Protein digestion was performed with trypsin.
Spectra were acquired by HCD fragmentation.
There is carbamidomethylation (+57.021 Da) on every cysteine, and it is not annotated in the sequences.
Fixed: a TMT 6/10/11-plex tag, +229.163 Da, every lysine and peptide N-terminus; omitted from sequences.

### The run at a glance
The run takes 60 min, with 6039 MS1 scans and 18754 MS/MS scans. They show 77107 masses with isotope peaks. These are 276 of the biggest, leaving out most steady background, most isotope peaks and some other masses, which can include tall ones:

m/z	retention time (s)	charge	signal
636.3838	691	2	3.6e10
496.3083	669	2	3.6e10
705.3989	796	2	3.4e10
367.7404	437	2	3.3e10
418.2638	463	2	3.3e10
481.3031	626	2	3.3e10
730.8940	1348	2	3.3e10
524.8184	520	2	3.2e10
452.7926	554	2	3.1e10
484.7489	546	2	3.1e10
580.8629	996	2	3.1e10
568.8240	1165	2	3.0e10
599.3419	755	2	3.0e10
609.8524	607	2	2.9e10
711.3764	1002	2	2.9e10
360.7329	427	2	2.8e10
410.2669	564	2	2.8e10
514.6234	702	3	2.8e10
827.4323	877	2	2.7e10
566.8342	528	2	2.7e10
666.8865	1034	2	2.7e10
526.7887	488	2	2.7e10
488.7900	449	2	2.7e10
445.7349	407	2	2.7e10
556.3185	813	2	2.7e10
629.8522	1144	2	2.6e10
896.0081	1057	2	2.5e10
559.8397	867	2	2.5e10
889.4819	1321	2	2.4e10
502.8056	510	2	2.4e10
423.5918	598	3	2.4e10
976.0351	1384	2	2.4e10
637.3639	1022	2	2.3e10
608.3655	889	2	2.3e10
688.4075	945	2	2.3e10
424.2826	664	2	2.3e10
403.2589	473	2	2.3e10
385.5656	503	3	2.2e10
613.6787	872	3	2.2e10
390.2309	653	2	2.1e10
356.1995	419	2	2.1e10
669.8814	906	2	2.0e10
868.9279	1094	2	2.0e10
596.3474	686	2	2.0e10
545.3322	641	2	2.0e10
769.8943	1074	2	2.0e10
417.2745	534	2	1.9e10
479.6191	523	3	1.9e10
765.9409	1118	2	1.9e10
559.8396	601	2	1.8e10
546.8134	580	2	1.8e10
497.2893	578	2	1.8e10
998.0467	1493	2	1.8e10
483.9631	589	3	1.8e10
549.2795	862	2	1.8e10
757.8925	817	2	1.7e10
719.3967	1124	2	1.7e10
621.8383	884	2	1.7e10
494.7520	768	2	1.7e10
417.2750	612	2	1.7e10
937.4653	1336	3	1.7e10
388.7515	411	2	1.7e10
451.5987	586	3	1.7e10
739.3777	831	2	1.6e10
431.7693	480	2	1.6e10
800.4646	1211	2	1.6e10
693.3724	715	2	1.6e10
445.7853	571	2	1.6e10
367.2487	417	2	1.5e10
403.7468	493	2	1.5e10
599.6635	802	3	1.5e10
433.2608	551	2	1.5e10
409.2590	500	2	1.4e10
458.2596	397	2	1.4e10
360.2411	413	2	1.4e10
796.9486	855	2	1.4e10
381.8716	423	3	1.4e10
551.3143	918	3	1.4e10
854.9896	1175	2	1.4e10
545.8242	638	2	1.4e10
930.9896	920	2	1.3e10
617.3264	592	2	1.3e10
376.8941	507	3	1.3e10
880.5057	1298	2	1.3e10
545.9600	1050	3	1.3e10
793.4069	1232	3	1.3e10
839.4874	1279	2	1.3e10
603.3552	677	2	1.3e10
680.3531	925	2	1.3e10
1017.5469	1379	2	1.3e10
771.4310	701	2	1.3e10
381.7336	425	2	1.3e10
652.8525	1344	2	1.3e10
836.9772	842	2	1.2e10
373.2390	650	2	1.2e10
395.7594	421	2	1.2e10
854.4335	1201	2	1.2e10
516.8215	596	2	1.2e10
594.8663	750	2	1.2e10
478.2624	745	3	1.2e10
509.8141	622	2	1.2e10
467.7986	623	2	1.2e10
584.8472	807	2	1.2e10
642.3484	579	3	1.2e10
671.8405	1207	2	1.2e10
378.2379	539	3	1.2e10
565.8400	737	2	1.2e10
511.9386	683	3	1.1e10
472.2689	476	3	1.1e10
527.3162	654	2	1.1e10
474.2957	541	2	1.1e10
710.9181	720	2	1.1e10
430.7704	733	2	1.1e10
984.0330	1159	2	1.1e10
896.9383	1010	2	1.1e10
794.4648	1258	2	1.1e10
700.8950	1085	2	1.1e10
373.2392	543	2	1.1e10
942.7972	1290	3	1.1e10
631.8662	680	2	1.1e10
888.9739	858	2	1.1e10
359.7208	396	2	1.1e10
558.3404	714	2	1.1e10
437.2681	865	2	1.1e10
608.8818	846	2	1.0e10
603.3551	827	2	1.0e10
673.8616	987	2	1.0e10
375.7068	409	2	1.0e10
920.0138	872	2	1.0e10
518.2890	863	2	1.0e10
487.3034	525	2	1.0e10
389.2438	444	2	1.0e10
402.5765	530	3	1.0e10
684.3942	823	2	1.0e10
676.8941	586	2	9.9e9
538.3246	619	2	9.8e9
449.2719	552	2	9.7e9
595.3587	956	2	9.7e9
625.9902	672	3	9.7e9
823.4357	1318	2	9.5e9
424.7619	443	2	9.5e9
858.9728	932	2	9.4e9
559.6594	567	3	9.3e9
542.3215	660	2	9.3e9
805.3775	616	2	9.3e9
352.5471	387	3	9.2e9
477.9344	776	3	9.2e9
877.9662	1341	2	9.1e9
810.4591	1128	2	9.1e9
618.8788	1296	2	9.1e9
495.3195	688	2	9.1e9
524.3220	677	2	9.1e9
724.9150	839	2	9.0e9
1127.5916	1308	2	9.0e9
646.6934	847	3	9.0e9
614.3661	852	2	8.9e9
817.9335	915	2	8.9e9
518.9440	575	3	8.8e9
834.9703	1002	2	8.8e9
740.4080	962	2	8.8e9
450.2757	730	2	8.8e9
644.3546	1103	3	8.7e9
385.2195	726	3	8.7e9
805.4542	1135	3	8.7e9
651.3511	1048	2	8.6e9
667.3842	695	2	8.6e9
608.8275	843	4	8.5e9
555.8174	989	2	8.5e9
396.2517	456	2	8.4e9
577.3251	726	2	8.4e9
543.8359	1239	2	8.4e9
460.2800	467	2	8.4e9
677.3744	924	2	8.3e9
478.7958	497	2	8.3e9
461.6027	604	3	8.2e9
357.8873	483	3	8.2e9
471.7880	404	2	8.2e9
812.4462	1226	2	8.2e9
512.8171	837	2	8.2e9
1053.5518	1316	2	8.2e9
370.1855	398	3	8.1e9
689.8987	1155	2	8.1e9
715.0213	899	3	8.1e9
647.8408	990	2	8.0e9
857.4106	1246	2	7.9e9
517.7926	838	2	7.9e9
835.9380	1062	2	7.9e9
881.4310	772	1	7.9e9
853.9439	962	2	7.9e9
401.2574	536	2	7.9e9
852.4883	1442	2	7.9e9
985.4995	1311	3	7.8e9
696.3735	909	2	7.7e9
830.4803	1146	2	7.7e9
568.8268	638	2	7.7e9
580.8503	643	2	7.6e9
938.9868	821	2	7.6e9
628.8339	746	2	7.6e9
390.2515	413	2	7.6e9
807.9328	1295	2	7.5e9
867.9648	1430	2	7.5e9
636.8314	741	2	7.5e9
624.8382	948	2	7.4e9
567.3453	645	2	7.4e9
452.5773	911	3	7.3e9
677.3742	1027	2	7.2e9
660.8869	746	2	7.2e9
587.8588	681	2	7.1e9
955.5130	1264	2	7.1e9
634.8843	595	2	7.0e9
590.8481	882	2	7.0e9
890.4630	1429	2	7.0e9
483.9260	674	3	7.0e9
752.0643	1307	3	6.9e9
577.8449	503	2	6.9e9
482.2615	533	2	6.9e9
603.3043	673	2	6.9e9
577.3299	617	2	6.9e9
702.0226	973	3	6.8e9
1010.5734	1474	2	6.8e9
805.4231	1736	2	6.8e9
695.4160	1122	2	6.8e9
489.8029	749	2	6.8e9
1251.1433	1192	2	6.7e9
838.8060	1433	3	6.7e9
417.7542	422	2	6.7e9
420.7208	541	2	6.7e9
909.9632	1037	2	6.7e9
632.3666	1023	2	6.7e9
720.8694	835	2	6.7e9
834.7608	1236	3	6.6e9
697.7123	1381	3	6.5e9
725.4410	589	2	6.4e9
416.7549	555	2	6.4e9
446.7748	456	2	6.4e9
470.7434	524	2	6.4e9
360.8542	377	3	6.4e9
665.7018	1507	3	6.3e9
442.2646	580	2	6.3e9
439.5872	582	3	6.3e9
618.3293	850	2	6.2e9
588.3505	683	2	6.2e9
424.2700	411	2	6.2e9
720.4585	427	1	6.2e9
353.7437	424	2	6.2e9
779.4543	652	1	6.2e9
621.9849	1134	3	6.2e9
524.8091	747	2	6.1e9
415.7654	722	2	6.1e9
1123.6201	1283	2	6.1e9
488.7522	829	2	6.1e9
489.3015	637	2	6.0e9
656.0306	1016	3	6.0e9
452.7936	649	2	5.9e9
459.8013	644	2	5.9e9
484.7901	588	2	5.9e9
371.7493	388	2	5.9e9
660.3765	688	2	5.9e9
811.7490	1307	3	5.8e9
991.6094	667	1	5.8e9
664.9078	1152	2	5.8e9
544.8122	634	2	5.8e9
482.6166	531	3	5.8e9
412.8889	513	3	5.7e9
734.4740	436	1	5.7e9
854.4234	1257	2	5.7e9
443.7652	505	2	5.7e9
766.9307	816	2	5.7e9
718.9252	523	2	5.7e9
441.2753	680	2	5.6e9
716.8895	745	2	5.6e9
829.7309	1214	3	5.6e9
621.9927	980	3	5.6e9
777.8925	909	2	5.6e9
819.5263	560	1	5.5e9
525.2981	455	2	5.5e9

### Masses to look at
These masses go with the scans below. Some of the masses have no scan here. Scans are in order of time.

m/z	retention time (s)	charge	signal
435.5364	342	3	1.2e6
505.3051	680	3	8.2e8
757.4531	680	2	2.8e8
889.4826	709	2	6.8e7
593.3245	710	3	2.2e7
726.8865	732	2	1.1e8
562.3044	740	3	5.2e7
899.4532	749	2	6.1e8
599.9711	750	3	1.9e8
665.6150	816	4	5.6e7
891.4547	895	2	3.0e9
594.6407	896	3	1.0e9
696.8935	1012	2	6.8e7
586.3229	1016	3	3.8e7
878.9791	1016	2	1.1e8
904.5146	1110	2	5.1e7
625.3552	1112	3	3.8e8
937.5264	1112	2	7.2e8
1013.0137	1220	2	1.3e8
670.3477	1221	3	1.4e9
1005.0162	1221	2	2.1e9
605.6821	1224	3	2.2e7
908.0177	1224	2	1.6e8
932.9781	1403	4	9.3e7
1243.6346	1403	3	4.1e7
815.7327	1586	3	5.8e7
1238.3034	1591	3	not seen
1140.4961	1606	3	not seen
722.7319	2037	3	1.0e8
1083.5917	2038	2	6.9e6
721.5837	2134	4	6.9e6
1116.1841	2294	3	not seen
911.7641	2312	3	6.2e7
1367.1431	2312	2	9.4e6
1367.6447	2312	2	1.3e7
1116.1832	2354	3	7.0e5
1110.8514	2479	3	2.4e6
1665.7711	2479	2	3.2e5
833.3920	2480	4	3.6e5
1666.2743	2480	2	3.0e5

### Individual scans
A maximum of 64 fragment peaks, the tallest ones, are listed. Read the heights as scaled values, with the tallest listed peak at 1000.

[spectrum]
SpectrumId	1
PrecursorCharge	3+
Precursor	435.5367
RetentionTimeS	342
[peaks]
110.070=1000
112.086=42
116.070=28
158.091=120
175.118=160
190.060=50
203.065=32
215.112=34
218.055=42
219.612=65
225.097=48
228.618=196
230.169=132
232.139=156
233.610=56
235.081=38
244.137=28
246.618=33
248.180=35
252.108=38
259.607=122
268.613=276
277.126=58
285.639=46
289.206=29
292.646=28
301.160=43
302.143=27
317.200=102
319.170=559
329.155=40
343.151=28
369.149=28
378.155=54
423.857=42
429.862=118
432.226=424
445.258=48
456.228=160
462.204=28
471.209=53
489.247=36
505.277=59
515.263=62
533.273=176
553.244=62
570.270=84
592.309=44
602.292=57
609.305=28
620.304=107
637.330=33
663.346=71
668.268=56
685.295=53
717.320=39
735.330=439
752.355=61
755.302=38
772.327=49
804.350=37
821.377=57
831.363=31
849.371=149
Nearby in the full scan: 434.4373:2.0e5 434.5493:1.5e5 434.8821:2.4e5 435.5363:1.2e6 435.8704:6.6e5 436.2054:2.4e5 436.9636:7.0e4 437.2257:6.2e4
Candidate: SDTSDNHSGR 99%
Annotated peaks: 110.070 is imm(H) | 319.170 is y3 | 735.330 is b5 | 432.226 is b2 | 228.618 is y4++ | 533.273 is b3 | 175.118 is y1 | 456.228 is y4 | 232.139 is y2 | 849.371 is b6 | 230.169 is intact tag | 158.091 is y1-NH3 | 429.862 is precursor-NH3+++ | 620.304 is b4 | 317.200 is b1 | 570.270 is y5 | 219.612 is y4-H2O++ | 553.244 is y5-NH3 | 515.263 is b3-H2O | 505.277 is a3 | 277.126 is y5-NH3++ | 821.377 is a6 | 602.292 is b4-H2O | 668.268 is y6-NH3 | 378.155 is y7-NH3++ | 685.295 is y6 | 772.327 is y7 | 225.097 is internal HS | 285.639 is y5++ | 592.309 is a4 | 301.160 is y3-H2O | 112.086 is imm(R-NH3) | 717.320 is b5-H2O | 252.108 is internal NH | 755.302 is y7-NH3 | 215.112 is y2-NH3 | 203.065 is internal SD | 831.363 is b6-H2O | 289.206 is a1 | 343.151 is y6++ | 302.143 is y3-NH3

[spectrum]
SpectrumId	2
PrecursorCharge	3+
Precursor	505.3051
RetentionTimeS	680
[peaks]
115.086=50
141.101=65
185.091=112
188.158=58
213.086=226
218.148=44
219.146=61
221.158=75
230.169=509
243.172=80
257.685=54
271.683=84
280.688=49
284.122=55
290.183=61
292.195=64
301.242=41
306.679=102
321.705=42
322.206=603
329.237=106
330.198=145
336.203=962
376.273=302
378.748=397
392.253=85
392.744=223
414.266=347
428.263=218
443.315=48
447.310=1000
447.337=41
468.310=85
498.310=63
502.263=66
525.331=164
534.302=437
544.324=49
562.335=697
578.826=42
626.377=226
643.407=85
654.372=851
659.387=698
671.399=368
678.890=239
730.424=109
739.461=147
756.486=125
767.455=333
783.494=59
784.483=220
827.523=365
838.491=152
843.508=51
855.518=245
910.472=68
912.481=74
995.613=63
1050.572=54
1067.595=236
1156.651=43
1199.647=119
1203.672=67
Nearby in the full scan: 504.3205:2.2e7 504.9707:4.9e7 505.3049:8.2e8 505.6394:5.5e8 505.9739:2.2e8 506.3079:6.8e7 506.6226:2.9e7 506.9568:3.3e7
Candidate: VRGELAPDAK 99%
Annotated peaks: 447.310 is y2 | 336.203 is b4++ | 654.372 is b4-NH3 | 659.387 is y4 | 562.335 is y3 | 230.169 is intact tag | 534.302 is b8++ | 671.399 is b4 | 827.523 is a6 | 767.455 is b5-NH3 | 376.273 is y1 | 855.518 is b6 | 1067.595 is b8 | 213.086 is internal PD | 392.744 is b5++ | 784.483 is b5 | 428.263 is b6++ | 525.331 is b3-NH3 | 838.491 is b6-NH3 | 330.198 is y4++ | 756.486 is a5 | 185.091 is internal PD-CO | 730.424 is y5 | 329.237 is b1 | 468.310 is b2-NH3 | 643.407 is a4 | 271.683 is b3++ | 243.172 is b2++ | 284.122 is internal APD | 1050.572 is b8-NH3 | 843.508 is y6 | 544.324 is y3-H2O | 301.242 is a1

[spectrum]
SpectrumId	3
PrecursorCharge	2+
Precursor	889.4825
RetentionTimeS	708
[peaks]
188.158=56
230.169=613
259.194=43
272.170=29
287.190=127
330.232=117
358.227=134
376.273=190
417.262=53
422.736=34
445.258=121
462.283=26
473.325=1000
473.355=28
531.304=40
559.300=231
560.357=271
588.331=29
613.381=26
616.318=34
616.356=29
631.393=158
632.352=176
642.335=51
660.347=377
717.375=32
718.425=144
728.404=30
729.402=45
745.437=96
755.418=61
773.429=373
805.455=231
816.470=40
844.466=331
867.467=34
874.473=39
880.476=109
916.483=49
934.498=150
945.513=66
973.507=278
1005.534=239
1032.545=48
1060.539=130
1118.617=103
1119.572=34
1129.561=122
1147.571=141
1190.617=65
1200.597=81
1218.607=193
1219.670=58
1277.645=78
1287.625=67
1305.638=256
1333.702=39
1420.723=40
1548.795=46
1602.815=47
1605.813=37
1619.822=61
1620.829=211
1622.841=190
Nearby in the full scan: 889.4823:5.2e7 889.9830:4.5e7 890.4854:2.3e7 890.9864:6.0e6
Candidate: GASNTLAESSASPK 99%
Annotated peaks: 473.325 is y2 | 230.169 is intact tag | 660.347 is b5 | 773.429 is b6 | 844.466 is b7 | 973.507 is b8 | 560.357 is y3 | 1305.638 is b12 | 1005.534 is y8 | 559.300 is b4 | 805.455 is y6 | 1218.607 is b11 | 376.273 is y1 | 632.352 is a5 | 631.393 is y4 | 934.498 is y7 | 718.425 is y5 | 1147.571 is b10 | 358.227 is b2 | 1060.539 is b9 | 287.190 is b1 | 1129.561 is b10-H2O | 445.258 is b3 | 330.232 is a2 | 880.476 is precursor-H2O++ | 1118.617 is y9 | 745.437 is a6 | 1200.597 is b11-H2O | 1277.645 is a12 | 1287.625 is b12-H2O | 945.513 is a8 | 1190.617 is a11 | 755.418 is b6-H2O | 1219.670 is y10 | 417.262 is a3 | 642.335 is b5-H2O | 916.483 is y7-H2O | 1032.545 is a9 | 259.194 is a1 | 816.470 is a7 | 531.304 is a4 | 1333.702 is y11 | 1119.572 is a10 | 613.381 is y4-H2O

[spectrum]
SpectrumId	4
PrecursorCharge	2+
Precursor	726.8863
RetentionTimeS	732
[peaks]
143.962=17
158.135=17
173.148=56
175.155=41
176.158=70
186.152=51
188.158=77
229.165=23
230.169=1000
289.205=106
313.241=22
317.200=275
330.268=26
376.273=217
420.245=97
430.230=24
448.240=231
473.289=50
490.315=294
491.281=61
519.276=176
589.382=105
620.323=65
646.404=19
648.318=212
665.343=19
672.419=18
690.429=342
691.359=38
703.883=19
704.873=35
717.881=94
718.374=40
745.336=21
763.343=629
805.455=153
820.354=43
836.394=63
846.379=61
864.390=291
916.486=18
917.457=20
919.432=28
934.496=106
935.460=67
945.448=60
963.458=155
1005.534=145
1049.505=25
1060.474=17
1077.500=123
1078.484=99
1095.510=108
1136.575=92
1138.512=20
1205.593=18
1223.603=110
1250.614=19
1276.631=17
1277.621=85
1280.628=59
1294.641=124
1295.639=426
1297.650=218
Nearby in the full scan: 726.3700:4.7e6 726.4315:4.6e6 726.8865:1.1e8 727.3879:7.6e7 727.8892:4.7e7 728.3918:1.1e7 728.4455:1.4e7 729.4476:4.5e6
Candidate: SMAEDTVNK 99%
Annotated peaks: 230.169 is intact tag | 763.343 is b5 | 690.429 is y4 | 490.315 is y2 | 864.390 is b6 | 317.200 is b1 | 448.240 is b2 | 376.273 is y1 | 648.318 is b4 | 519.276 is b3 | 963.458 is b7 | 805.455 is y5 | 1005.534 is y7 | 1077.500 is b8 | 289.205 is a1 | 934.496 is y6 | 589.382 is y3 | 420.245 is a2 | 717.881 is precursor-H2O++ | 1136.575 is y8 | 935.460 is a7 | 620.323 is a4 | 836.394 is a6 | 491.281 is a3 | 846.379 is b6-H2O | 945.448 is b7-H2O | 473.289 is y2-NH3 | 718.374 is precursor-NH3++ | 1049.505 is a8 | 430.230 is b2-H2O | 745.336 is b5-H2O | 672.419 is y4-H2O | 916.486 is y6-H2O | 1060.474 is b8-NH3

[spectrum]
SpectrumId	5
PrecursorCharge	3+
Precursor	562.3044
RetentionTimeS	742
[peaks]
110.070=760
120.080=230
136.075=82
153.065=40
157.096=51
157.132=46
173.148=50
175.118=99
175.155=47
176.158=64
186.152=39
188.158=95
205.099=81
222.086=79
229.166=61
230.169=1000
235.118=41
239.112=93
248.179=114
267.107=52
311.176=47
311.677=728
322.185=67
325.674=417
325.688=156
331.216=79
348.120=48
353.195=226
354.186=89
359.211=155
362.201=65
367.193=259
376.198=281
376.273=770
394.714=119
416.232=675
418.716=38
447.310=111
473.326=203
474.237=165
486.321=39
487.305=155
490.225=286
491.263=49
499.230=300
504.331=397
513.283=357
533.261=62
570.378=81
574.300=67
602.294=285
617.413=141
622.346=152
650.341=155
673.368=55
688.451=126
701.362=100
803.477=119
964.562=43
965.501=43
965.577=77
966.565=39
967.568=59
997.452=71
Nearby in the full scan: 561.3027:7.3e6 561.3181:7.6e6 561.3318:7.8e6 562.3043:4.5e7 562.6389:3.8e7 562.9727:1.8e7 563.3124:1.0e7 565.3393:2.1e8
Candidate: EGPHTMDAIQK 99%
Annotated peaks: 230.169 is intact tag | 376.273 is y1 | 110.070 is imm(H) | 416.232 is b2 | 325.674 is b4++ | 504.331 is y2 | 513.283 is b3 | 499.230 is b7++ | 490.225 is b7-H2O++ | 376.198 is b5++ | 367.193 is b5-H2O++ | 359.211 is b1 | 650.341 is b4 | 487.305 is y2-NH3 | 622.346 is a4 | 617.413 is y3 | 688.451 is y4 | 803.477 is y5 | 239.112 is internal HT | 331.216 is a1 | 997.452 is b7 | 348.120 is internal TMD | 235.118 is internal PH | 486.321 is y2-H2O

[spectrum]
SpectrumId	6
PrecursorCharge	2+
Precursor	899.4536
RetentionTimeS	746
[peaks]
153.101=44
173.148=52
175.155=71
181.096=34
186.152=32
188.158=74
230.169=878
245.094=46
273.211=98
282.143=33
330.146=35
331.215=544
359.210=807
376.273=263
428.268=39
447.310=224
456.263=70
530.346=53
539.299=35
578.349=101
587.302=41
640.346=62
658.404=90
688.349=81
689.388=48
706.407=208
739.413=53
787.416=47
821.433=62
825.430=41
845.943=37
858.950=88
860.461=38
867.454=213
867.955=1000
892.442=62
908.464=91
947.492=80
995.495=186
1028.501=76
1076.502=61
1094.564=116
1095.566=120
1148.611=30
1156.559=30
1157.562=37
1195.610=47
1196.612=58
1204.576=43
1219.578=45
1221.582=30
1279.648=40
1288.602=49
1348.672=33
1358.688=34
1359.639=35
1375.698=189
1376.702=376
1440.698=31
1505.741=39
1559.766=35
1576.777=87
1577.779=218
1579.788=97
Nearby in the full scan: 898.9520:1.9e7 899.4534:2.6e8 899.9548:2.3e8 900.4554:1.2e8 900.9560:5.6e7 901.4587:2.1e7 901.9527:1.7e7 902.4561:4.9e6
Candidate: EPM[+15.9949]TVSSDQMAK 99%
Annotated peaks: 230.169 is intact tag | 359.210 is b1 | 331.215 is a1 | 376.273 is y1 | 447.310 is y2 | 867.454 is precursor-CH4SO++ | 706.407 is y4 | 1375.698 is y11-CH4SO | 995.495 is y7 | 1095.566 is y8 isotope | 1094.564 is y8 | 578.349 is y3 | 908.464 is y6 | 1028.501 is b8-CH4SO | 456.263 is b2 | 821.433 is y5 | 640.346 is b4-CH4SO | 1196.612 is y9 isotope | 739.413 is b5-CH4SO | 1195.610 is y9 | 428.268 is a2 | 1157.562 is b9-CH4SO isotope | 539.299 is b3-CH4SO | 1156.559 is b9-CH4SO

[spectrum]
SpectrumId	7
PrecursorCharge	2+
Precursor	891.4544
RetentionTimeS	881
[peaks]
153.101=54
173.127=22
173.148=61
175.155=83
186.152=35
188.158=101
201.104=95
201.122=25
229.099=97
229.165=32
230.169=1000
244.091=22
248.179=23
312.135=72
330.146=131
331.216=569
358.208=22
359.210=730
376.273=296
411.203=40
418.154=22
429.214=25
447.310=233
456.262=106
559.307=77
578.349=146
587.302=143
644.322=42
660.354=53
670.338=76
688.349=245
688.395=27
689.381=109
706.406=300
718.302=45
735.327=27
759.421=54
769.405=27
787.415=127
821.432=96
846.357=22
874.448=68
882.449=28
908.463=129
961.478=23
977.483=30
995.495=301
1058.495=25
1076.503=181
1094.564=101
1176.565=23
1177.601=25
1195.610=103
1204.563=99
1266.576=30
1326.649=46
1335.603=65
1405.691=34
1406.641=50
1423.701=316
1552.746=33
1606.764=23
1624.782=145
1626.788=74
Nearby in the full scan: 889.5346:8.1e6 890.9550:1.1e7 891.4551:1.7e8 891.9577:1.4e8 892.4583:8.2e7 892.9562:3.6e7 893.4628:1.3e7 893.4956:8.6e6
Compared with scan 6, the neutral mass is about 16.00 Da lighter. Recurring here: scan 6's y2, y3, y4, y5, y6, y7, y8 and y9.
Candidate: EPMTVSSDQMAK 99%
Annotated peaks: 230.169 is intact tag | 359.210 is b1 | 331.216 is a1 | 1423.701 is y11 | 995.495 is y7 | 706.406 is y4 | 376.273 is y1 | 688.349 is b4 | 447.310 is y2 | 1076.503 is b8 | 578.349 is y3 | 587.302 is b3 | 330.146 is internal PMT | 908.463 is y6 | 787.415 is b5 | 689.381 is y4-NH3 | 456.262 is b2 | 1195.610 is y9 | 1094.564 is y8 | 1204.563 is b9 | 229.099 is internal PM | 821.432 is y5 | 201.104 is internal PM-CO | 559.307 is a3 | 670.338 is b4-H2O | 312.135 is internal PMT-H2O | 874.448 is b6 | 1335.603 is b10 | 759.421 is a5 | 660.354 is a4 | 1406.641 is b11 | 1326.649 is y10 | 1405.691 is y11-H2O | 977.483 is y7-H2O | 882.449 is precursor-H2O++ | 688.395 is y4-H2O | 769.405 is b5-H2O | 1177.601 is y9-H2O | 429.214 is internal PMTV | 201.122 is internal TV | 1058.495 is b8-H2O | 961.478 is b7 | 1176.565 is a9 | 244.091 is internal DQ | 418.154 is internal SSDQ | 173.127 is internal TV-CO

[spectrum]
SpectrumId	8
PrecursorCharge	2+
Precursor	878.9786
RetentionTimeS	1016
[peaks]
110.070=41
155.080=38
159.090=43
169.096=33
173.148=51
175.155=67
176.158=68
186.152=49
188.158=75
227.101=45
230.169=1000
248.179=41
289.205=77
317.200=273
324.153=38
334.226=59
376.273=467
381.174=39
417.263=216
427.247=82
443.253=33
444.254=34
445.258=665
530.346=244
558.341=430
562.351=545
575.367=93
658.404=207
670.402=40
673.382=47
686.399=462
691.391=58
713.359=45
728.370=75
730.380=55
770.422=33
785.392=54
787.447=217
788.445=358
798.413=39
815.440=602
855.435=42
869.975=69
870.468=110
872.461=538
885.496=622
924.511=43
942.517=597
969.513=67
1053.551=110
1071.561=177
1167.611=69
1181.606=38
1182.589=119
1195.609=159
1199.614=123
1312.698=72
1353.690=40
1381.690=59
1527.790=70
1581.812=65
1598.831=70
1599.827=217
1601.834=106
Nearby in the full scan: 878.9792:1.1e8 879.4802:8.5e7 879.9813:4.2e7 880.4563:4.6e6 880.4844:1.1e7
Candidate: SQLQEGPPEWK 99%
Annotated peaks: 230.169 is intact tag | 445.258 is b2 | 885.496 is y5 | 815.440 is b5 | 942.517 is y6 | 562.351 is y2 | 872.461 is b6 | 376.273 is y1 | 686.399 is b4 | 558.341 is b3 | 788.445 is y4 | 317.200 is b1 | 530.346 is a3 | 787.447 is a5 | 417.263 is a2 | 658.404 is a4 | 1071.561 is y7 | 1195.609 is b9 | 1199.614 is y8 | 1182.589 is y8-NH3 | 870.468 is precursor-NH3++ | 1053.551 is y7-H2O | 427.247 is b2-H2O | 289.205 is a1 | 1312.698 is y9 | 1167.611 is a9 | 869.975 is precursor-H2O++ | 969.513 is b7 | 1381.690 is b10 | 691.391 is y3 | 673.382 is y3-H2O | 227.101 is internal PE | 159.090 is imm(W) | 924.511 is y6-H2O | 855.435 is b6-NH3 | 1353.690 is a10 | 798.413 is b5-NH3 | 381.174 is internal EGPP | 324.153 is internal PPE | 1181.606 is y8-H2O | 155.080 is internal GP | 443.253 is y5++

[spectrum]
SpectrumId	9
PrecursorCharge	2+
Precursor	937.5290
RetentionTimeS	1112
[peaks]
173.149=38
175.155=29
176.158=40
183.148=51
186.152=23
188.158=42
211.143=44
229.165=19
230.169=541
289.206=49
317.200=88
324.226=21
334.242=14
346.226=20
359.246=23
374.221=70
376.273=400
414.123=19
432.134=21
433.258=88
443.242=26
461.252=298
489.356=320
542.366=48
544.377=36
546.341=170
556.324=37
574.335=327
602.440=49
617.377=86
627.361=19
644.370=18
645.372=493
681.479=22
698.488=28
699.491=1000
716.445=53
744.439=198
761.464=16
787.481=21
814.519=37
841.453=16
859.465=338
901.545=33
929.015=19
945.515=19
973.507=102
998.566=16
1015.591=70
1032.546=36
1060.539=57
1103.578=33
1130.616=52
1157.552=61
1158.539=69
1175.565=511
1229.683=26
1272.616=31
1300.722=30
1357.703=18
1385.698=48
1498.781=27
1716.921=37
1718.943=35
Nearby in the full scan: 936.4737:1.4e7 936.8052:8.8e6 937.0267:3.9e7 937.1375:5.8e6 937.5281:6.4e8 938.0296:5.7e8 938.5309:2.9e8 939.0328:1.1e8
Candidate: SGSLAVDNSDPILK 99%
Annotated peaks: 699.491 is y4 | 230.169 is intact tag | 1175.565 is b10 | 645.372 is b5 | 376.273 is y1 | 859.465 is b7 | 574.335 is b4 | 489.356 is y2 | 461.252 is b3 | 744.439 is b6 | 546.341 is a4 | 973.507 is b8 | 433.258 is a3 | 317.200 is b1 | 617.377 is a5 | 374.221 is b2 | 1015.591 is y7 | 1158.539 is b10-NH3 | 1157.552 is b10-H2O | 1060.539 is b9 | 716.445 is a6 | 1130.616 is y8 | 183.148 is internal PI-CO | 602.440 is y3 | 289.206 is a1 | 1385.698 is b12 | 211.143 is internal PI | 556.324 is b4-H2O | 814.519 is y5 | 1032.546 is a9 | 901.545 is y6 | 1272.616 is b11 | 1300.722 is y10 | 1498.781 is b13 | 443.242 is b3-H2O | 1229.683 is y9 | 359.246 is y1-NH3 | 681.479 is y4-H2O | 432.134 is internal DNSD | 324.226 is internal PIL | 346.226 is a2 | 627.361 is b5-H2O | 945.515 is a8 | 929.015 is precursor-NH3++ | 1357.703 is a12 | 841.453 is b7-H2O | 998.566 is y7-NH3

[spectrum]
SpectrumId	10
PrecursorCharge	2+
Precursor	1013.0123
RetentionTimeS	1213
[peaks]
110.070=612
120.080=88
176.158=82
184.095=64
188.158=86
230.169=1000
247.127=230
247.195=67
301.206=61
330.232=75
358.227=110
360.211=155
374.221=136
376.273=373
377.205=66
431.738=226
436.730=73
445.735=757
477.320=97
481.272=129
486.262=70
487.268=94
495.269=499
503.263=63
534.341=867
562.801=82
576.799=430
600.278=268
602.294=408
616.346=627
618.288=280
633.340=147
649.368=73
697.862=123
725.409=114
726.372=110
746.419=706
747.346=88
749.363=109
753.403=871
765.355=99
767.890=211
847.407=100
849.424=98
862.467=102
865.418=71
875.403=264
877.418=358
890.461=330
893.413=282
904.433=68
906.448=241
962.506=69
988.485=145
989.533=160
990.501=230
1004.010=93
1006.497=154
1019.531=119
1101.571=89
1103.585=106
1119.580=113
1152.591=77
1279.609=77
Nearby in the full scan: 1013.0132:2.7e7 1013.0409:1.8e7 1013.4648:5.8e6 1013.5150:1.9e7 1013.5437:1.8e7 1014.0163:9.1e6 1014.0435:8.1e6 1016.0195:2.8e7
Candidate: no peptide assigned

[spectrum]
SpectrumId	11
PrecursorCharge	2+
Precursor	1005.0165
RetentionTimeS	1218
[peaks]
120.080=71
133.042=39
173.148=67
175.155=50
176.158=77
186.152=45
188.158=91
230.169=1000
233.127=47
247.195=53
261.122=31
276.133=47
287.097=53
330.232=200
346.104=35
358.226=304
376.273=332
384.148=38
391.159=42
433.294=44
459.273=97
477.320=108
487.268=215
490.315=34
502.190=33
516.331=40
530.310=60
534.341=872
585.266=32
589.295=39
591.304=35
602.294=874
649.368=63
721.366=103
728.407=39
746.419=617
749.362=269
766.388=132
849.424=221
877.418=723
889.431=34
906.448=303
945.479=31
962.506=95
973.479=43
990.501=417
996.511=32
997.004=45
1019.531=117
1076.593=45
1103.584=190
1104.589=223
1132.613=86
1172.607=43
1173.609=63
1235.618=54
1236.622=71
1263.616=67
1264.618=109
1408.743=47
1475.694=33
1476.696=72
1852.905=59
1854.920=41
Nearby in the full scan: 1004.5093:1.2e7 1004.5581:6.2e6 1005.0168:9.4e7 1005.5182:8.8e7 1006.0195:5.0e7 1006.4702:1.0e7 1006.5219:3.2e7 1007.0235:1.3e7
Candidate: QEDFQLLCPDGTK 99%
Annotated peaks: 230.169 is intact tag | 602.294 is b3 | 534.341 is y3 | 877.418 is b5 | 746.419 is y5 | 990.501 is b6 | 376.273 is y1 | 358.226 is b1 | 906.448 is y6 | 749.362 is b4 | 1104.589 is b7 isotope | 849.424 is a5 | 487.268 is b2 | 330.232 is a1 | 1103.584 is b7 | 1019.531 is y7 | 477.320 is y2 | 721.366 is a4 | 459.273 is a2 | 962.506 is a6 | 1132.613 is y8 | 120.080 is imm(F) | 1236.622 is a8 isotope | 1263.616 is b8 | 649.368 is y4 | 1235.618 is a8 | 276.133 is internal FQ | 997.004 is precursor-NH3++ isotope | 973.479 is b6-NH3 | 391.159 is internal DFQ | 516.331 is y3-H2O | 728.407 is y5-H2O | 133.042 is imm(C(cam)) | 1475.694 is b10 | 585.266 is b3-NH3 | 996.511 is precursor-NH3++

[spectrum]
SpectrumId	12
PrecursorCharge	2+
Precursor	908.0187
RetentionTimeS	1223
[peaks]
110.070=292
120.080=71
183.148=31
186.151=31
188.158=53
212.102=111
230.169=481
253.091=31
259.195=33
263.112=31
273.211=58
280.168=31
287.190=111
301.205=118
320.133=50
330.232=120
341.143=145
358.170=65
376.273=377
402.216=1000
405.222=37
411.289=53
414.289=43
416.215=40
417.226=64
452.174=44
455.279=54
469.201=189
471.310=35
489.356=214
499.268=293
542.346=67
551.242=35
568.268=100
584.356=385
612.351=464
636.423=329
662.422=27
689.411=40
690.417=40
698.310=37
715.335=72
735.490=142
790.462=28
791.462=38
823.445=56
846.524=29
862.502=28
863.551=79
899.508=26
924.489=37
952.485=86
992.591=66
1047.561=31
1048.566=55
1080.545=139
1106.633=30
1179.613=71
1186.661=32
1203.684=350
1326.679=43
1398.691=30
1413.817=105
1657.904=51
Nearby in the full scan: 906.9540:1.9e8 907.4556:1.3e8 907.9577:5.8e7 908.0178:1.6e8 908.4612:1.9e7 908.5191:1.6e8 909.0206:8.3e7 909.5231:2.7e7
Candidate: GDPIPNEQVFIK 99%
Annotated peaks: 402.216 is b2 | 230.169 is intact tag | 612.351 is b4 | 584.356 is a4 | 376.273 is y1 | 1203.684 is y8 | 636.423 is y3 | 499.268 is b3 | 489.356 is y2 | 469.201 is internal PNEQ | 341.143 is internal PNE | 735.490 is y4 | 1080.545 is b8 | 287.190 is b1 | 212.102 is internal PN | 1413.817 is y10 | 568.268 is internal PNEQV | 952.485 is b7 | 863.551 is y5 | 715.335 is internal PNEQVF | 1179.613 is b9 | 120.080 is imm(F) | 992.591 is y6 | 823.445 is b6 | 1326.679 is b10 | 924.489 is a7 | 259.195 is a1 | 1186.661 is y8-NH3 | 1106.633 is y7 | 846.524 is y5-NH3 | 899.508 is precursor-NH3++

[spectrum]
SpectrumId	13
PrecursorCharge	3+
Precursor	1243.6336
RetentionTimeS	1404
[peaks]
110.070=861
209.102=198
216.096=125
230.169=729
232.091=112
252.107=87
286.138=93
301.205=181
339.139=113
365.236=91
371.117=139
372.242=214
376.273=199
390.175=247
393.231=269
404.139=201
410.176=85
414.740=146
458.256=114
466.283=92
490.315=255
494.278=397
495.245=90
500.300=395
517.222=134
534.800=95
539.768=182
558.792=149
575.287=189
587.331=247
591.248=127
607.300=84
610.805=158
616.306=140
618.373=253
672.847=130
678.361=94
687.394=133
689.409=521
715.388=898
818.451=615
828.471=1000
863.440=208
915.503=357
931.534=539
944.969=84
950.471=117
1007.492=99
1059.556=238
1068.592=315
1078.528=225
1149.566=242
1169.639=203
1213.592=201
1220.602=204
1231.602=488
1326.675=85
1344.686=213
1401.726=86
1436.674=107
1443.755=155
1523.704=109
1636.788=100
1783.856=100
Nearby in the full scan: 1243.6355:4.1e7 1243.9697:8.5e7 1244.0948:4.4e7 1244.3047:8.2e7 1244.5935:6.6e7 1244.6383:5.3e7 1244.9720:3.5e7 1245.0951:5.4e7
Candidate: AAQSQLSQGDLVVAIDGVNTDTM[+15.9949]THLEAQNK 99%
Annotated peaks: 828.471 is b6 | 715.388 is b5 | 110.070 is imm(H) | 230.169 is intact tag | 818.451 is y5 | 931.534 is y6 | 689.409 is y4 | 500.300 is b3 | 915.503 is b7 | 1068.592 is y7 | 490.315 is y2 | 618.373 is y3 | 587.331 is b4 | 372.242 is b2 | 1169.639 is y8 | 376.273 is y1 | 301.205 is b1 | 687.394 is a5 | 216.096 is internal QS | 534.800 is y7++ | 286.138 is internal GDL
Likely co-fragmented peptide: YTPSGQSGAAASESLFISNHAY (2+, m/z 1244.09): 390.175 is y3 | 494.278 is b2 | 591.248 is y5 | 678.361 is b4 | 863.440 is b6 | 950.471 is b7 | 1007.492 is b8 | 1078.528 is b9 | 1149.566 is b10 | 1220.602 is b11 | 1436.674 is b13 | 1523.704 is b14 | 1636.788 is b15 | 1783.856 is b16

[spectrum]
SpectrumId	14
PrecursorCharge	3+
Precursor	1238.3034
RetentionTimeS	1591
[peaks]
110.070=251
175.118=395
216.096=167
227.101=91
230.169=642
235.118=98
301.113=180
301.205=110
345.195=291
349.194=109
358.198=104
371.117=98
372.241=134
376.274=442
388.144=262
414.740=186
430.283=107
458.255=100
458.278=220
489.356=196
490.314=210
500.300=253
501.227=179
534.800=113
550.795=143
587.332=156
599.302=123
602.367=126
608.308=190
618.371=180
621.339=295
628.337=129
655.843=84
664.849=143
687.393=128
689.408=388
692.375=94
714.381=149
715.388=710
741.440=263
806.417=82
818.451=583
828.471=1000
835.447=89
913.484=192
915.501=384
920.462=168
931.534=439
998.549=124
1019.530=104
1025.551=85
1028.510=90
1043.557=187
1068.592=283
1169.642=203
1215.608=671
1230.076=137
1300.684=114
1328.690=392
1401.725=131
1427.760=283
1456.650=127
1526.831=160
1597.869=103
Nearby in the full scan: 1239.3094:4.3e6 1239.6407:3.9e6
Against scan 13, the neutral mass is about 15.99 Da lighter. Recurring here: scan 13's y2, y3, y4, y5, y6, y7, y7++ and y8.
Candidate: AAQSQLSQGDLVVAIDGVNTDTMTHLEAQNK 99%
Annotated peaks: 828.471 is b6 | 715.388 is b5 | 1215.608 is b10 | 230.169 is intact tag | 818.451 is y5 | 376.274 is y1 | 931.534 is y6 | 1328.690 is b11 | 689.408 is y4 | 915.501 is b7 | 1427.760 is b12 | 1068.592 is y7 | 388.144 is internal SQGD | 500.300 is b3 | 110.070 is imm(H) | 490.314 is y2 | 1169.642 is y8 | 1043.557 is b8 | 618.371 is y3 | 301.113 is internal QGD | 216.096 is internal QS | 1526.831 is b13 | 587.332 is b4 | 372.241 is b2 | 1401.725 is y10 | 687.393 is a5 | 1300.684 is y9 | 534.800 is y7++ | 301.205 is b1 | 1597.869 is b14 | 1025.551 is b8-H2O

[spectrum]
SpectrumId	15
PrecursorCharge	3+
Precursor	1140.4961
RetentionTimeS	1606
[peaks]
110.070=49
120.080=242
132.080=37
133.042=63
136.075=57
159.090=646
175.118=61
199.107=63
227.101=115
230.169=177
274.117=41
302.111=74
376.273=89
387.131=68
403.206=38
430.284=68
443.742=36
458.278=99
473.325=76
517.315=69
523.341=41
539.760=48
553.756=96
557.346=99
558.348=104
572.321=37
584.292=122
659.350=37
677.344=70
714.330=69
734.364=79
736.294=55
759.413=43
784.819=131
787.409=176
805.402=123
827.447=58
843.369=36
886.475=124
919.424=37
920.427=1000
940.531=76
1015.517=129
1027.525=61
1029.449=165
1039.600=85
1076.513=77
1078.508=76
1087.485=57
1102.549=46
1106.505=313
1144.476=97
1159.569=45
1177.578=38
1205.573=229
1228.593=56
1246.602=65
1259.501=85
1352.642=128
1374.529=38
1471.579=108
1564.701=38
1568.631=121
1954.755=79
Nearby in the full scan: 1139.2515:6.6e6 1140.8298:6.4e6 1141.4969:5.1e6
Candidate: SLSCGADWVFIPECPPDDDWEEHLCR 99%
Annotated peaks: 920.427 is b7 | 159.090 is imm(W) | 1106.505 is b8 | 120.080 is imm(F) | 1205.573 is b9 | 230.169 is intact tag | 1029.449 is y7 | 784.819 is y12++ | 1352.642 is b10 | 805.402 is b6 | 1568.631 is y12 | 227.101 is internal PE | 1471.579 is y11 | 1144.476 is y8 | 1259.501 is y9 | 734.364 is b5 | 1954.755 is y15 | 1078.508 is a8 | 302.111 is internal DW | 677.344 is b4 | 517.315 is b3 | 714.330 is y5 | 387.131 is internal PEC | 430.284 is b2 | 133.042 is imm(C(cam)) | 199.107 is internal PE-CO | 175.118 is y1 | 736.294 is y11++ | 110.070 is imm(H) | 274.117 is internal DW-CO | 1177.578 is a9 | 1374.529 is y10 | 843.369 is y6

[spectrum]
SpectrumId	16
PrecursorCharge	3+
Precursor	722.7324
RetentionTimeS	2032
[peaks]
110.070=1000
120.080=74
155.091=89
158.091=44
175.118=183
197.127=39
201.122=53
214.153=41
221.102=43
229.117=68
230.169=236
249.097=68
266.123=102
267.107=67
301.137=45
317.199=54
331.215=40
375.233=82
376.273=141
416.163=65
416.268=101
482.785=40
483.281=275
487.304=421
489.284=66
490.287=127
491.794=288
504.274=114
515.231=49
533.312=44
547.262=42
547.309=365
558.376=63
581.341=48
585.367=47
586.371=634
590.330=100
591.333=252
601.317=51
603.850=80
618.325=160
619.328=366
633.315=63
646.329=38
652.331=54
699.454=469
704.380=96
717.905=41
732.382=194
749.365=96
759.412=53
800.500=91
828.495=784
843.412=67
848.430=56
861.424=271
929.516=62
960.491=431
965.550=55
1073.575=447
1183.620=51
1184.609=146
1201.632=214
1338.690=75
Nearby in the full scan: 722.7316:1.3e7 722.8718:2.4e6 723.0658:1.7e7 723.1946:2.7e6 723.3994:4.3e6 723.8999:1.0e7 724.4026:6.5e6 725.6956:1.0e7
Candidate: SVAVLEHQLVEVEETVR 99%
Annotated peaks: 110.070 is imm(H) | 828.495 is b6 | 586.371 is b4 | 699.454 is b5 | 1073.575 is y9 | 960.491 is y8 | 487.304 is b3 | 547.309 is b8++ | 483.281 is b7++ | 861.424 is y7 | 230.169 is intact tag | 1201.632 is y10 | 732.382 is y6 | 175.118 is y1 | 1184.609 is y10-NH3 | 504.274 is y4 | 266.123 is internal HQ | 416.268 is b2 | 800.500 is a6 | 375.233 is y3 | 603.850 is b9++ | 1338.690 is y11 | 249.097 is internal EH-H2O | 229.117 is internal VE | 267.107 is internal EH | 843.412 is y7-H2O | 558.376 is a4 | 633.315 is y5 | 965.550 is b7 | 317.199 is b1 | 201.122 is internal TV | 1183.620 is y10-H2O | 601.317 is y10++ | 158.091 is y1-NH3 | 717.905 is b11++

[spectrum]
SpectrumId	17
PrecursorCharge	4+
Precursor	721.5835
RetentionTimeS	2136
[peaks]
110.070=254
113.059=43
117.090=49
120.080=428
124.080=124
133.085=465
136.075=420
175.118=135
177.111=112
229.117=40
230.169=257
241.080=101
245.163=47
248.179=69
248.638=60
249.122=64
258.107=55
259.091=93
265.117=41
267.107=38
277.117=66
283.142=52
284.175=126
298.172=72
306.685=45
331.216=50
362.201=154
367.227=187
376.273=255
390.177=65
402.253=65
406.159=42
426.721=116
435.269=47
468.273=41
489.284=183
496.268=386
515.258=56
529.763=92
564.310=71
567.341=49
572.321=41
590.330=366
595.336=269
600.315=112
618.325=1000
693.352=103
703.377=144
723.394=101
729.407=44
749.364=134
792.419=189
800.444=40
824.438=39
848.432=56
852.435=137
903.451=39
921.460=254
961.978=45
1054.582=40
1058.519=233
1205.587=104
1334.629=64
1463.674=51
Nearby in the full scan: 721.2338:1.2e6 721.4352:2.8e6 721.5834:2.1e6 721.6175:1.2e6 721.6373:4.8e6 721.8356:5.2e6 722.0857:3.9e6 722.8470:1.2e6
Candidate: HEVQEYFEEEEFHEVEEFIR 99%
Annotated peaks: 120.080 is imm(F) | 136.075 is imm(Y) | 496.268 is b2 | 595.336 is b3 | 230.169 is intact tag | 110.070 is imm(H) | 921.460 is y7 | 1058.519 is y8 | 792.419 is y6 | 367.227 is b1 | 362.201 is b4++ | 852.435 is b5 | 175.118 is y1 | 426.721 is b5++ | 1205.587 is y9 | 693.352 is y5 | 723.394 is b4 | 241.080 is internal EE-H2O | 259.091 is internal EE | 529.763 is y8++ | 298.172 is b3++ | 564.310 is y4 | 277.117 is internal FE | 249.122 is internal FE-CO | 1334.629 is y10 | 248.638 is b2++ | 258.107 is internal QE | 1463.674 is y11 | 567.341 is a3 | 435.269 is y3 | 406.159 is internal FEE | 468.273 is a2 | 229.117 is internal EV | 824.438 is a5 | 903.451 is y7-H2O | 267.107 is internal HE

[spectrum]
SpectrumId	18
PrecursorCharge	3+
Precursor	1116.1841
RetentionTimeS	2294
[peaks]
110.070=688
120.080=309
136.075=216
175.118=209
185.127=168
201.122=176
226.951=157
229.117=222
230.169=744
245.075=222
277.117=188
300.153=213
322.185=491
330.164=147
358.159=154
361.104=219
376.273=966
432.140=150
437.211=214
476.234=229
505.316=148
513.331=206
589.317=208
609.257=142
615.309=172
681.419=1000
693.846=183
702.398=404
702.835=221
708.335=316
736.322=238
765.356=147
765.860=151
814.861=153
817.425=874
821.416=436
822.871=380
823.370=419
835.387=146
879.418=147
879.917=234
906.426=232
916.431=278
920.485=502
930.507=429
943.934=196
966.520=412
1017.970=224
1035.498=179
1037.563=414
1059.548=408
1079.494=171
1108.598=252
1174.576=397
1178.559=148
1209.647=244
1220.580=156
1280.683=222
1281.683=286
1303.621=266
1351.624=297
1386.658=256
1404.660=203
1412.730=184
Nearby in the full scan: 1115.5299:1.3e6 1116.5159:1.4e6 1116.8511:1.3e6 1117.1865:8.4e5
Candidate: MDLIDLEDETIDAEVM[+15.9949]NSLAVTMDDFR 55%; else MDLIDLEDETIDAEVMNSLAVTM[+15.9949]DDFR 30%
Localization is not certain.
Annotated peaks (top candidate): 817.425 is b5 | 230.169 is intact tag | 322.185 is y2 | 930.507 is b6 | 1059.548 is b7 | 702.398 is b4 | 1174.576 is b8 | 120.080 is imm(F) | 1351.624 is y12-CH4SO | 1303.621 is b9 | 1386.658 is b10-H2O | 476.234 is b2 | 437.211 is y3 | 300.153 is internal IDA | 175.118 is y1 | 589.317 is b3 | 1404.660 is b10 | 358.159 is internal DLE | 330.164 is internal TID

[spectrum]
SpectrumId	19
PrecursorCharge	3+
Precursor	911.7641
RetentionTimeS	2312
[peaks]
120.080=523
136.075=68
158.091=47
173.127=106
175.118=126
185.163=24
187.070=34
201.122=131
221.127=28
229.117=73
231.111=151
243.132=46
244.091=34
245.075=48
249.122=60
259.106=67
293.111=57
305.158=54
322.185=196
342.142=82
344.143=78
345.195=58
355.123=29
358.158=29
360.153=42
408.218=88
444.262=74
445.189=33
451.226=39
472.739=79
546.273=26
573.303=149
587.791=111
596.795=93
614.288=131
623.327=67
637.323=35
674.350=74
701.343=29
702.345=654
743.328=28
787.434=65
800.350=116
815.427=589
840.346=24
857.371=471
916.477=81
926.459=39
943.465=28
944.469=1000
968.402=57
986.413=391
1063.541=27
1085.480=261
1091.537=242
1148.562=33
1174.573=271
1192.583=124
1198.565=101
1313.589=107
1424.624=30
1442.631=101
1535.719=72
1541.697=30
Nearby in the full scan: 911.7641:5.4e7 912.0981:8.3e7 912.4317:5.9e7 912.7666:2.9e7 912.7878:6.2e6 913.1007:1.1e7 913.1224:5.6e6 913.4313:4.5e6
Candidate: DVEELEFTVEDLVEGGEYEFR 99%
Annotated peaks: 944.469 is b6 | 702.345 is b4 | 815.427 is b5 | 120.080 is imm(F) | 857.371 is y7 | 986.413 is y8 | 1174.573 is b8-H2O | 1085.480 is y9 | 1091.537 is b7 | 322.185 is y2 | 231.111 is internal FT-H2O | 573.303 is b3 | 201.122 is internal TV | 614.288 is y4 | 175.118 is y1 | 1192.583 is b8 | 800.350 is y6 | 1313.589 is y11 | 173.127 is internal TV-CO | 1198.565 is y10 | 1442.631 is y12 | 916.477 is a6 | 344.143 is internal VED | 674.350 is a4 | 444.262 is b2 | 229.117 is internal VE | 1535.719 is b11 | 136.075 is imm(Y) | 787.434 is a5 | 249.122 is internal FT | 345.195 is b1 | 968.402 is y8-H2O | 293.111 is internal EY | 305.158 is y2-NH3 | 245.075 is internal ED | 158.091 is y1-NH3 | 243.132 is internal EL | 926.459 is b6-H2O | 451.226 is y3 | 187.070 is internal EG | 244.091 is internal EGG | 445.189 is internal TVED | 1541.697 is y13 | 1424.624 is y12-H2O | 358.158 is internal VEE | 221.127 is internal FT-CO | 743.328 is y5 | 1063.541 is a7 | 840.346 is y7-NH3

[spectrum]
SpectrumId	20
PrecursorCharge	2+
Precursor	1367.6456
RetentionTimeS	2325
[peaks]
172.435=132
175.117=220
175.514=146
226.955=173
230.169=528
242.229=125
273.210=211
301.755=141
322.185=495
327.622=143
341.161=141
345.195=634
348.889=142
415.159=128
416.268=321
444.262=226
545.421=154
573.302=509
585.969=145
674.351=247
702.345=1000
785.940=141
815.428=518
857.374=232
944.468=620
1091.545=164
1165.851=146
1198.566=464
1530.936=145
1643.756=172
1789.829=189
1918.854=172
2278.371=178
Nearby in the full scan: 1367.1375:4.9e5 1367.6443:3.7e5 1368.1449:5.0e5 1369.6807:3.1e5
Candidate: DVEELEFTVEDLVEGGEYEFR isolated at M+1 99%
Annotated peaks: 702.345 is b4 | 345.195 is b1 | 944.468 is b6 | 230.169 is intact tag | 815.428 is b5 | 573.302 is b3 | 322.185 is y2 | 1198.566 is y10 | 416.268 is a2 | 674.351 is a4 | 857.374 is y7 | 444.262 is b2 | 175.117 is y1 | 1789.829 is y15 | 1918.854 is y16 | 1091.545 is b7

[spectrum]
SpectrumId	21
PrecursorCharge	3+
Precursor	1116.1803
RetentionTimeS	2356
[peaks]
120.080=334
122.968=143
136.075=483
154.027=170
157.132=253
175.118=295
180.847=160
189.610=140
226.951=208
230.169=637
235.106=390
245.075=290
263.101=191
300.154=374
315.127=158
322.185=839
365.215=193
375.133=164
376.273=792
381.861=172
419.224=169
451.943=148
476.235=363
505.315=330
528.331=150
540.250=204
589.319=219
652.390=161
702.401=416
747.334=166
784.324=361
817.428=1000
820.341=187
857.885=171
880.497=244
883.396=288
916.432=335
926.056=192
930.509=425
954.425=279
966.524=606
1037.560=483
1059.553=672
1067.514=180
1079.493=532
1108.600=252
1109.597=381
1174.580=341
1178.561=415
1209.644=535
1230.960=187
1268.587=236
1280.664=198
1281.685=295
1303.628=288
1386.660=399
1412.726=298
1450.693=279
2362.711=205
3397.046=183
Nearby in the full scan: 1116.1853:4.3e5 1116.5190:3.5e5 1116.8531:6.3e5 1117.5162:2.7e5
Candidate: MDLIDLEDETIDAEVM[+15.9949]NSLAVTMDDFR 99%
Annotated peaks: 817.428 is b5 | 322.185 is y2 | 1059.553 is b7 | 230.169 is intact tag | 930.509 is b6 | 702.401 is b4 | 1386.660 is b10-H2O | 300.154 is internal IDA | 476.235 is b2 | 784.324 is y6 | 1174.580 is b8 | 120.080 is imm(F) | 175.118 is y1 | 1303.628 is b9 | 883.396 is y7 | 954.425 is y8 | 1450.693 is y13-CH4SO | 1268.587 is y11 | 589.319 is b3 | 1067.514 is y9 | 857.885 is y15++

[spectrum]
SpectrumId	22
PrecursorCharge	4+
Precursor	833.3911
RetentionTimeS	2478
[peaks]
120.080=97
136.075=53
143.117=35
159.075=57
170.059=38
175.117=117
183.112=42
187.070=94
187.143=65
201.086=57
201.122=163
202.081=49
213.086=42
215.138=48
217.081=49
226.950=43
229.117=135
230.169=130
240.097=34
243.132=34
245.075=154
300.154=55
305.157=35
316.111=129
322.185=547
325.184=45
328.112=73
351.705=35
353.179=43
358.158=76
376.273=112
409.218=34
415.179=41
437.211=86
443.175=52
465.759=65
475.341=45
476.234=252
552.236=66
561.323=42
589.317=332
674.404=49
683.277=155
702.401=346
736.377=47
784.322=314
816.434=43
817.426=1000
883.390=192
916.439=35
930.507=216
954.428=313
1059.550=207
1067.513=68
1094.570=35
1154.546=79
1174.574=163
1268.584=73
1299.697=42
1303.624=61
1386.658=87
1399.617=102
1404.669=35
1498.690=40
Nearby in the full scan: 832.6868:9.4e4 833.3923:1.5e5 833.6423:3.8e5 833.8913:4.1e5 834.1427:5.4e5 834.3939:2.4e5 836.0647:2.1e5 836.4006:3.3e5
Against scan 21, this peptide measures about 15.98 Da lighter. Shared peaks include that scan's b9, y1, y2, y6, y7, y8, y9 and y11.
Candidate: MDLIDLEDETIDAEVMNSLAVTMDDFR 99%
Annotated peaks: 817.426 is b5 | 322.185 is y2 | 702.401 is b4 | 589.317 is b3 | 784.322 is y6 | 954.428 is y8 | 476.234 is b2 | 930.507 is b6 | 1059.550 is b7 | 883.390 is y7 | 1174.574 is b8 | 201.122 is internal SL | 683.277 is y5 | 245.075 is internal ED | 229.117 is internal DL | 230.169 is intact tag | 316.111 is internal DAE | 175.117 is y1 | 1399.617 is y12 | 120.080 is imm(F) | 187.070 is internal DA | 1386.658 is b10-H2O | 437.211 is y3 | 1154.546 is y10 | 358.158 is internal DLE | 1268.584 is y11 | 1067.513 is y9 | 552.236 is y4 | 187.143 is internal TI-CO | 1303.624 is b9 | 201.086 is internal AE | 159.075 is internal DA-CO | 300.154 is internal IDA | 202.081 is internal NS | 217.081 is internal ED-CO | 674.404 is a4 | 215.138 is internal TI | 183.112 is internal SL-H2O | 561.323 is a3 | 415.179 is internal DAEV | 1498.690 is y13 | 1404.669 is b10 | 305.157 is y2-NH3 | 243.132 is internal LE

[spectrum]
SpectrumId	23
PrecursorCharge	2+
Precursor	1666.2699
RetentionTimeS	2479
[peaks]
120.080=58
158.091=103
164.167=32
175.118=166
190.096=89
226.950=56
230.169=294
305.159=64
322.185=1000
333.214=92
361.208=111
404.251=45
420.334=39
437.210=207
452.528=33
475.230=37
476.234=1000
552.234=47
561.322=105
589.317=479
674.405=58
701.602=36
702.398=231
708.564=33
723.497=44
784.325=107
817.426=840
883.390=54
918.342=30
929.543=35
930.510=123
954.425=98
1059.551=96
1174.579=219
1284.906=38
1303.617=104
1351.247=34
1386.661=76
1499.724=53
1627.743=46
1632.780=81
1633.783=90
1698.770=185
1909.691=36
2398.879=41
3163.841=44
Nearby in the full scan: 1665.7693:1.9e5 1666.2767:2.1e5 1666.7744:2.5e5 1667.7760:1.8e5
Candidate: MDLIDLEDETIDAEVMNSLAVTMDDFR isolated at M+1 99%
Annotated peaks: 476.234 is b2 | 322.185 is y2 | 817.426 is b5 | 589.317 is b3 | 230.169 is intact tag | 702.398 is b4 | 1174.579 is b8 | 437.210 is y3 | 1698.770 is y15 | 175.118 is y1 | 930.510 is b6 | 361.208 is b1 | 784.325 is y6 | 561.322 is a3 | 1303.617 is b9 | 158.091 is y1-NH3 | 954.425 is y8 | 1059.551 is b7 | 333.214 is a1 | 1633.783 is b12 isotope | 1632.780 is b12 | 1386.661 is b10-H2O | 305.159 is y2-NH3 | 120.080 is imm(F) | 674.405 is a4 | 883.390 is y7 | 552.234 is y4 | 1627.743 is y14

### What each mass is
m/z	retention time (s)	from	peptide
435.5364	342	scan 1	SDTSDNHSGR
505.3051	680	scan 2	VRGELAPDAK
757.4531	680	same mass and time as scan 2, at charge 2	VRGELAPDAK
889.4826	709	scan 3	GASNTLAESSASPK
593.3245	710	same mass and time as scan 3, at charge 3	GASNTLAESSASPK
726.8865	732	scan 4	SMAEDTVNK
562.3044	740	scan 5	EGPHTMDAIQK
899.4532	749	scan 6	EPM[+15.9949]TVSSDQMAK
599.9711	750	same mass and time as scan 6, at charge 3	EPM[+15.9949]TVSSDQMAK
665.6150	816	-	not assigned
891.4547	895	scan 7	EPMTVSSDQMAK
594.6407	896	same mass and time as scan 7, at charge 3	EPMTVSSDQMAK
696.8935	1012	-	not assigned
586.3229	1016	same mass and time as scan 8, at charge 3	SQLQEGPPEWK
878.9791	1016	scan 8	SQLQEGPPEWK
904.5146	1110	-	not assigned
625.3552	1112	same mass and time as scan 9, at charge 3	SGSLAVDNSDPILK
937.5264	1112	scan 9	SGSLAVDNSDPILK
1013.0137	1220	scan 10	not assigned
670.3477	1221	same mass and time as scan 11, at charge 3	QEDFQLLCPDGTK
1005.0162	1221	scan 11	QEDFQLLCPDGTK
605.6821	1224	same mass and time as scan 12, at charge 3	GDPIPNEQVFIK
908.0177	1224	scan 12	GDPIPNEQVFIK
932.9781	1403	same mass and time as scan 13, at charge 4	AAQSQLSQGDLVVAIDGVNTDTM[+15.9949]THLEAQNK
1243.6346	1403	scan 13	AAQSQLSQGDLVVAIDGVNTDTM[+15.9949]THLEAQNK
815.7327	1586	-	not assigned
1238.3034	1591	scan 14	AAQSQLSQGDLVVAIDGVNTDTMTHLEAQNK
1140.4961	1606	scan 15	SLSCGADWVFIPECPPDDDWEEHLCR
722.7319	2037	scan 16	SVAVLEHQLVEVEETVR
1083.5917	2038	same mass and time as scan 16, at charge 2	SVAVLEHQLVEVEETVR
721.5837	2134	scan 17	HEVQEYFEEEEFHEVEEFIR
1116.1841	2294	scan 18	MDLIDLEDETIDAEVM[+15.9949]NSLAVTMDDFR (site uncertain)
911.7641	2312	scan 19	DVEELEFTVEDLVEGGEYEFR
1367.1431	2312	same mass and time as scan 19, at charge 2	DVEELEFTVEDLVEGGEYEFR
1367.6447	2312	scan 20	DVEELEFTVEDLVEGGEYEFR isolated at M+1
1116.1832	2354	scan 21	MDLIDLEDETIDAEVM[+15.9949]NSLAVTMDDFR
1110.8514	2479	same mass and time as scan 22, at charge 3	MDLIDLEDETIDAEVMNSLAVTMDDFR
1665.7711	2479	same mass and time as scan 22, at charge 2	MDLIDLEDETIDAEVMNSLAVTMDDFR
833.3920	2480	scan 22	MDLIDLEDETIDAEVMNSLAVTMDDFR
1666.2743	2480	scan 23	MDLIDLEDETIDAEVMNSLAVTMDDFR isolated at M+1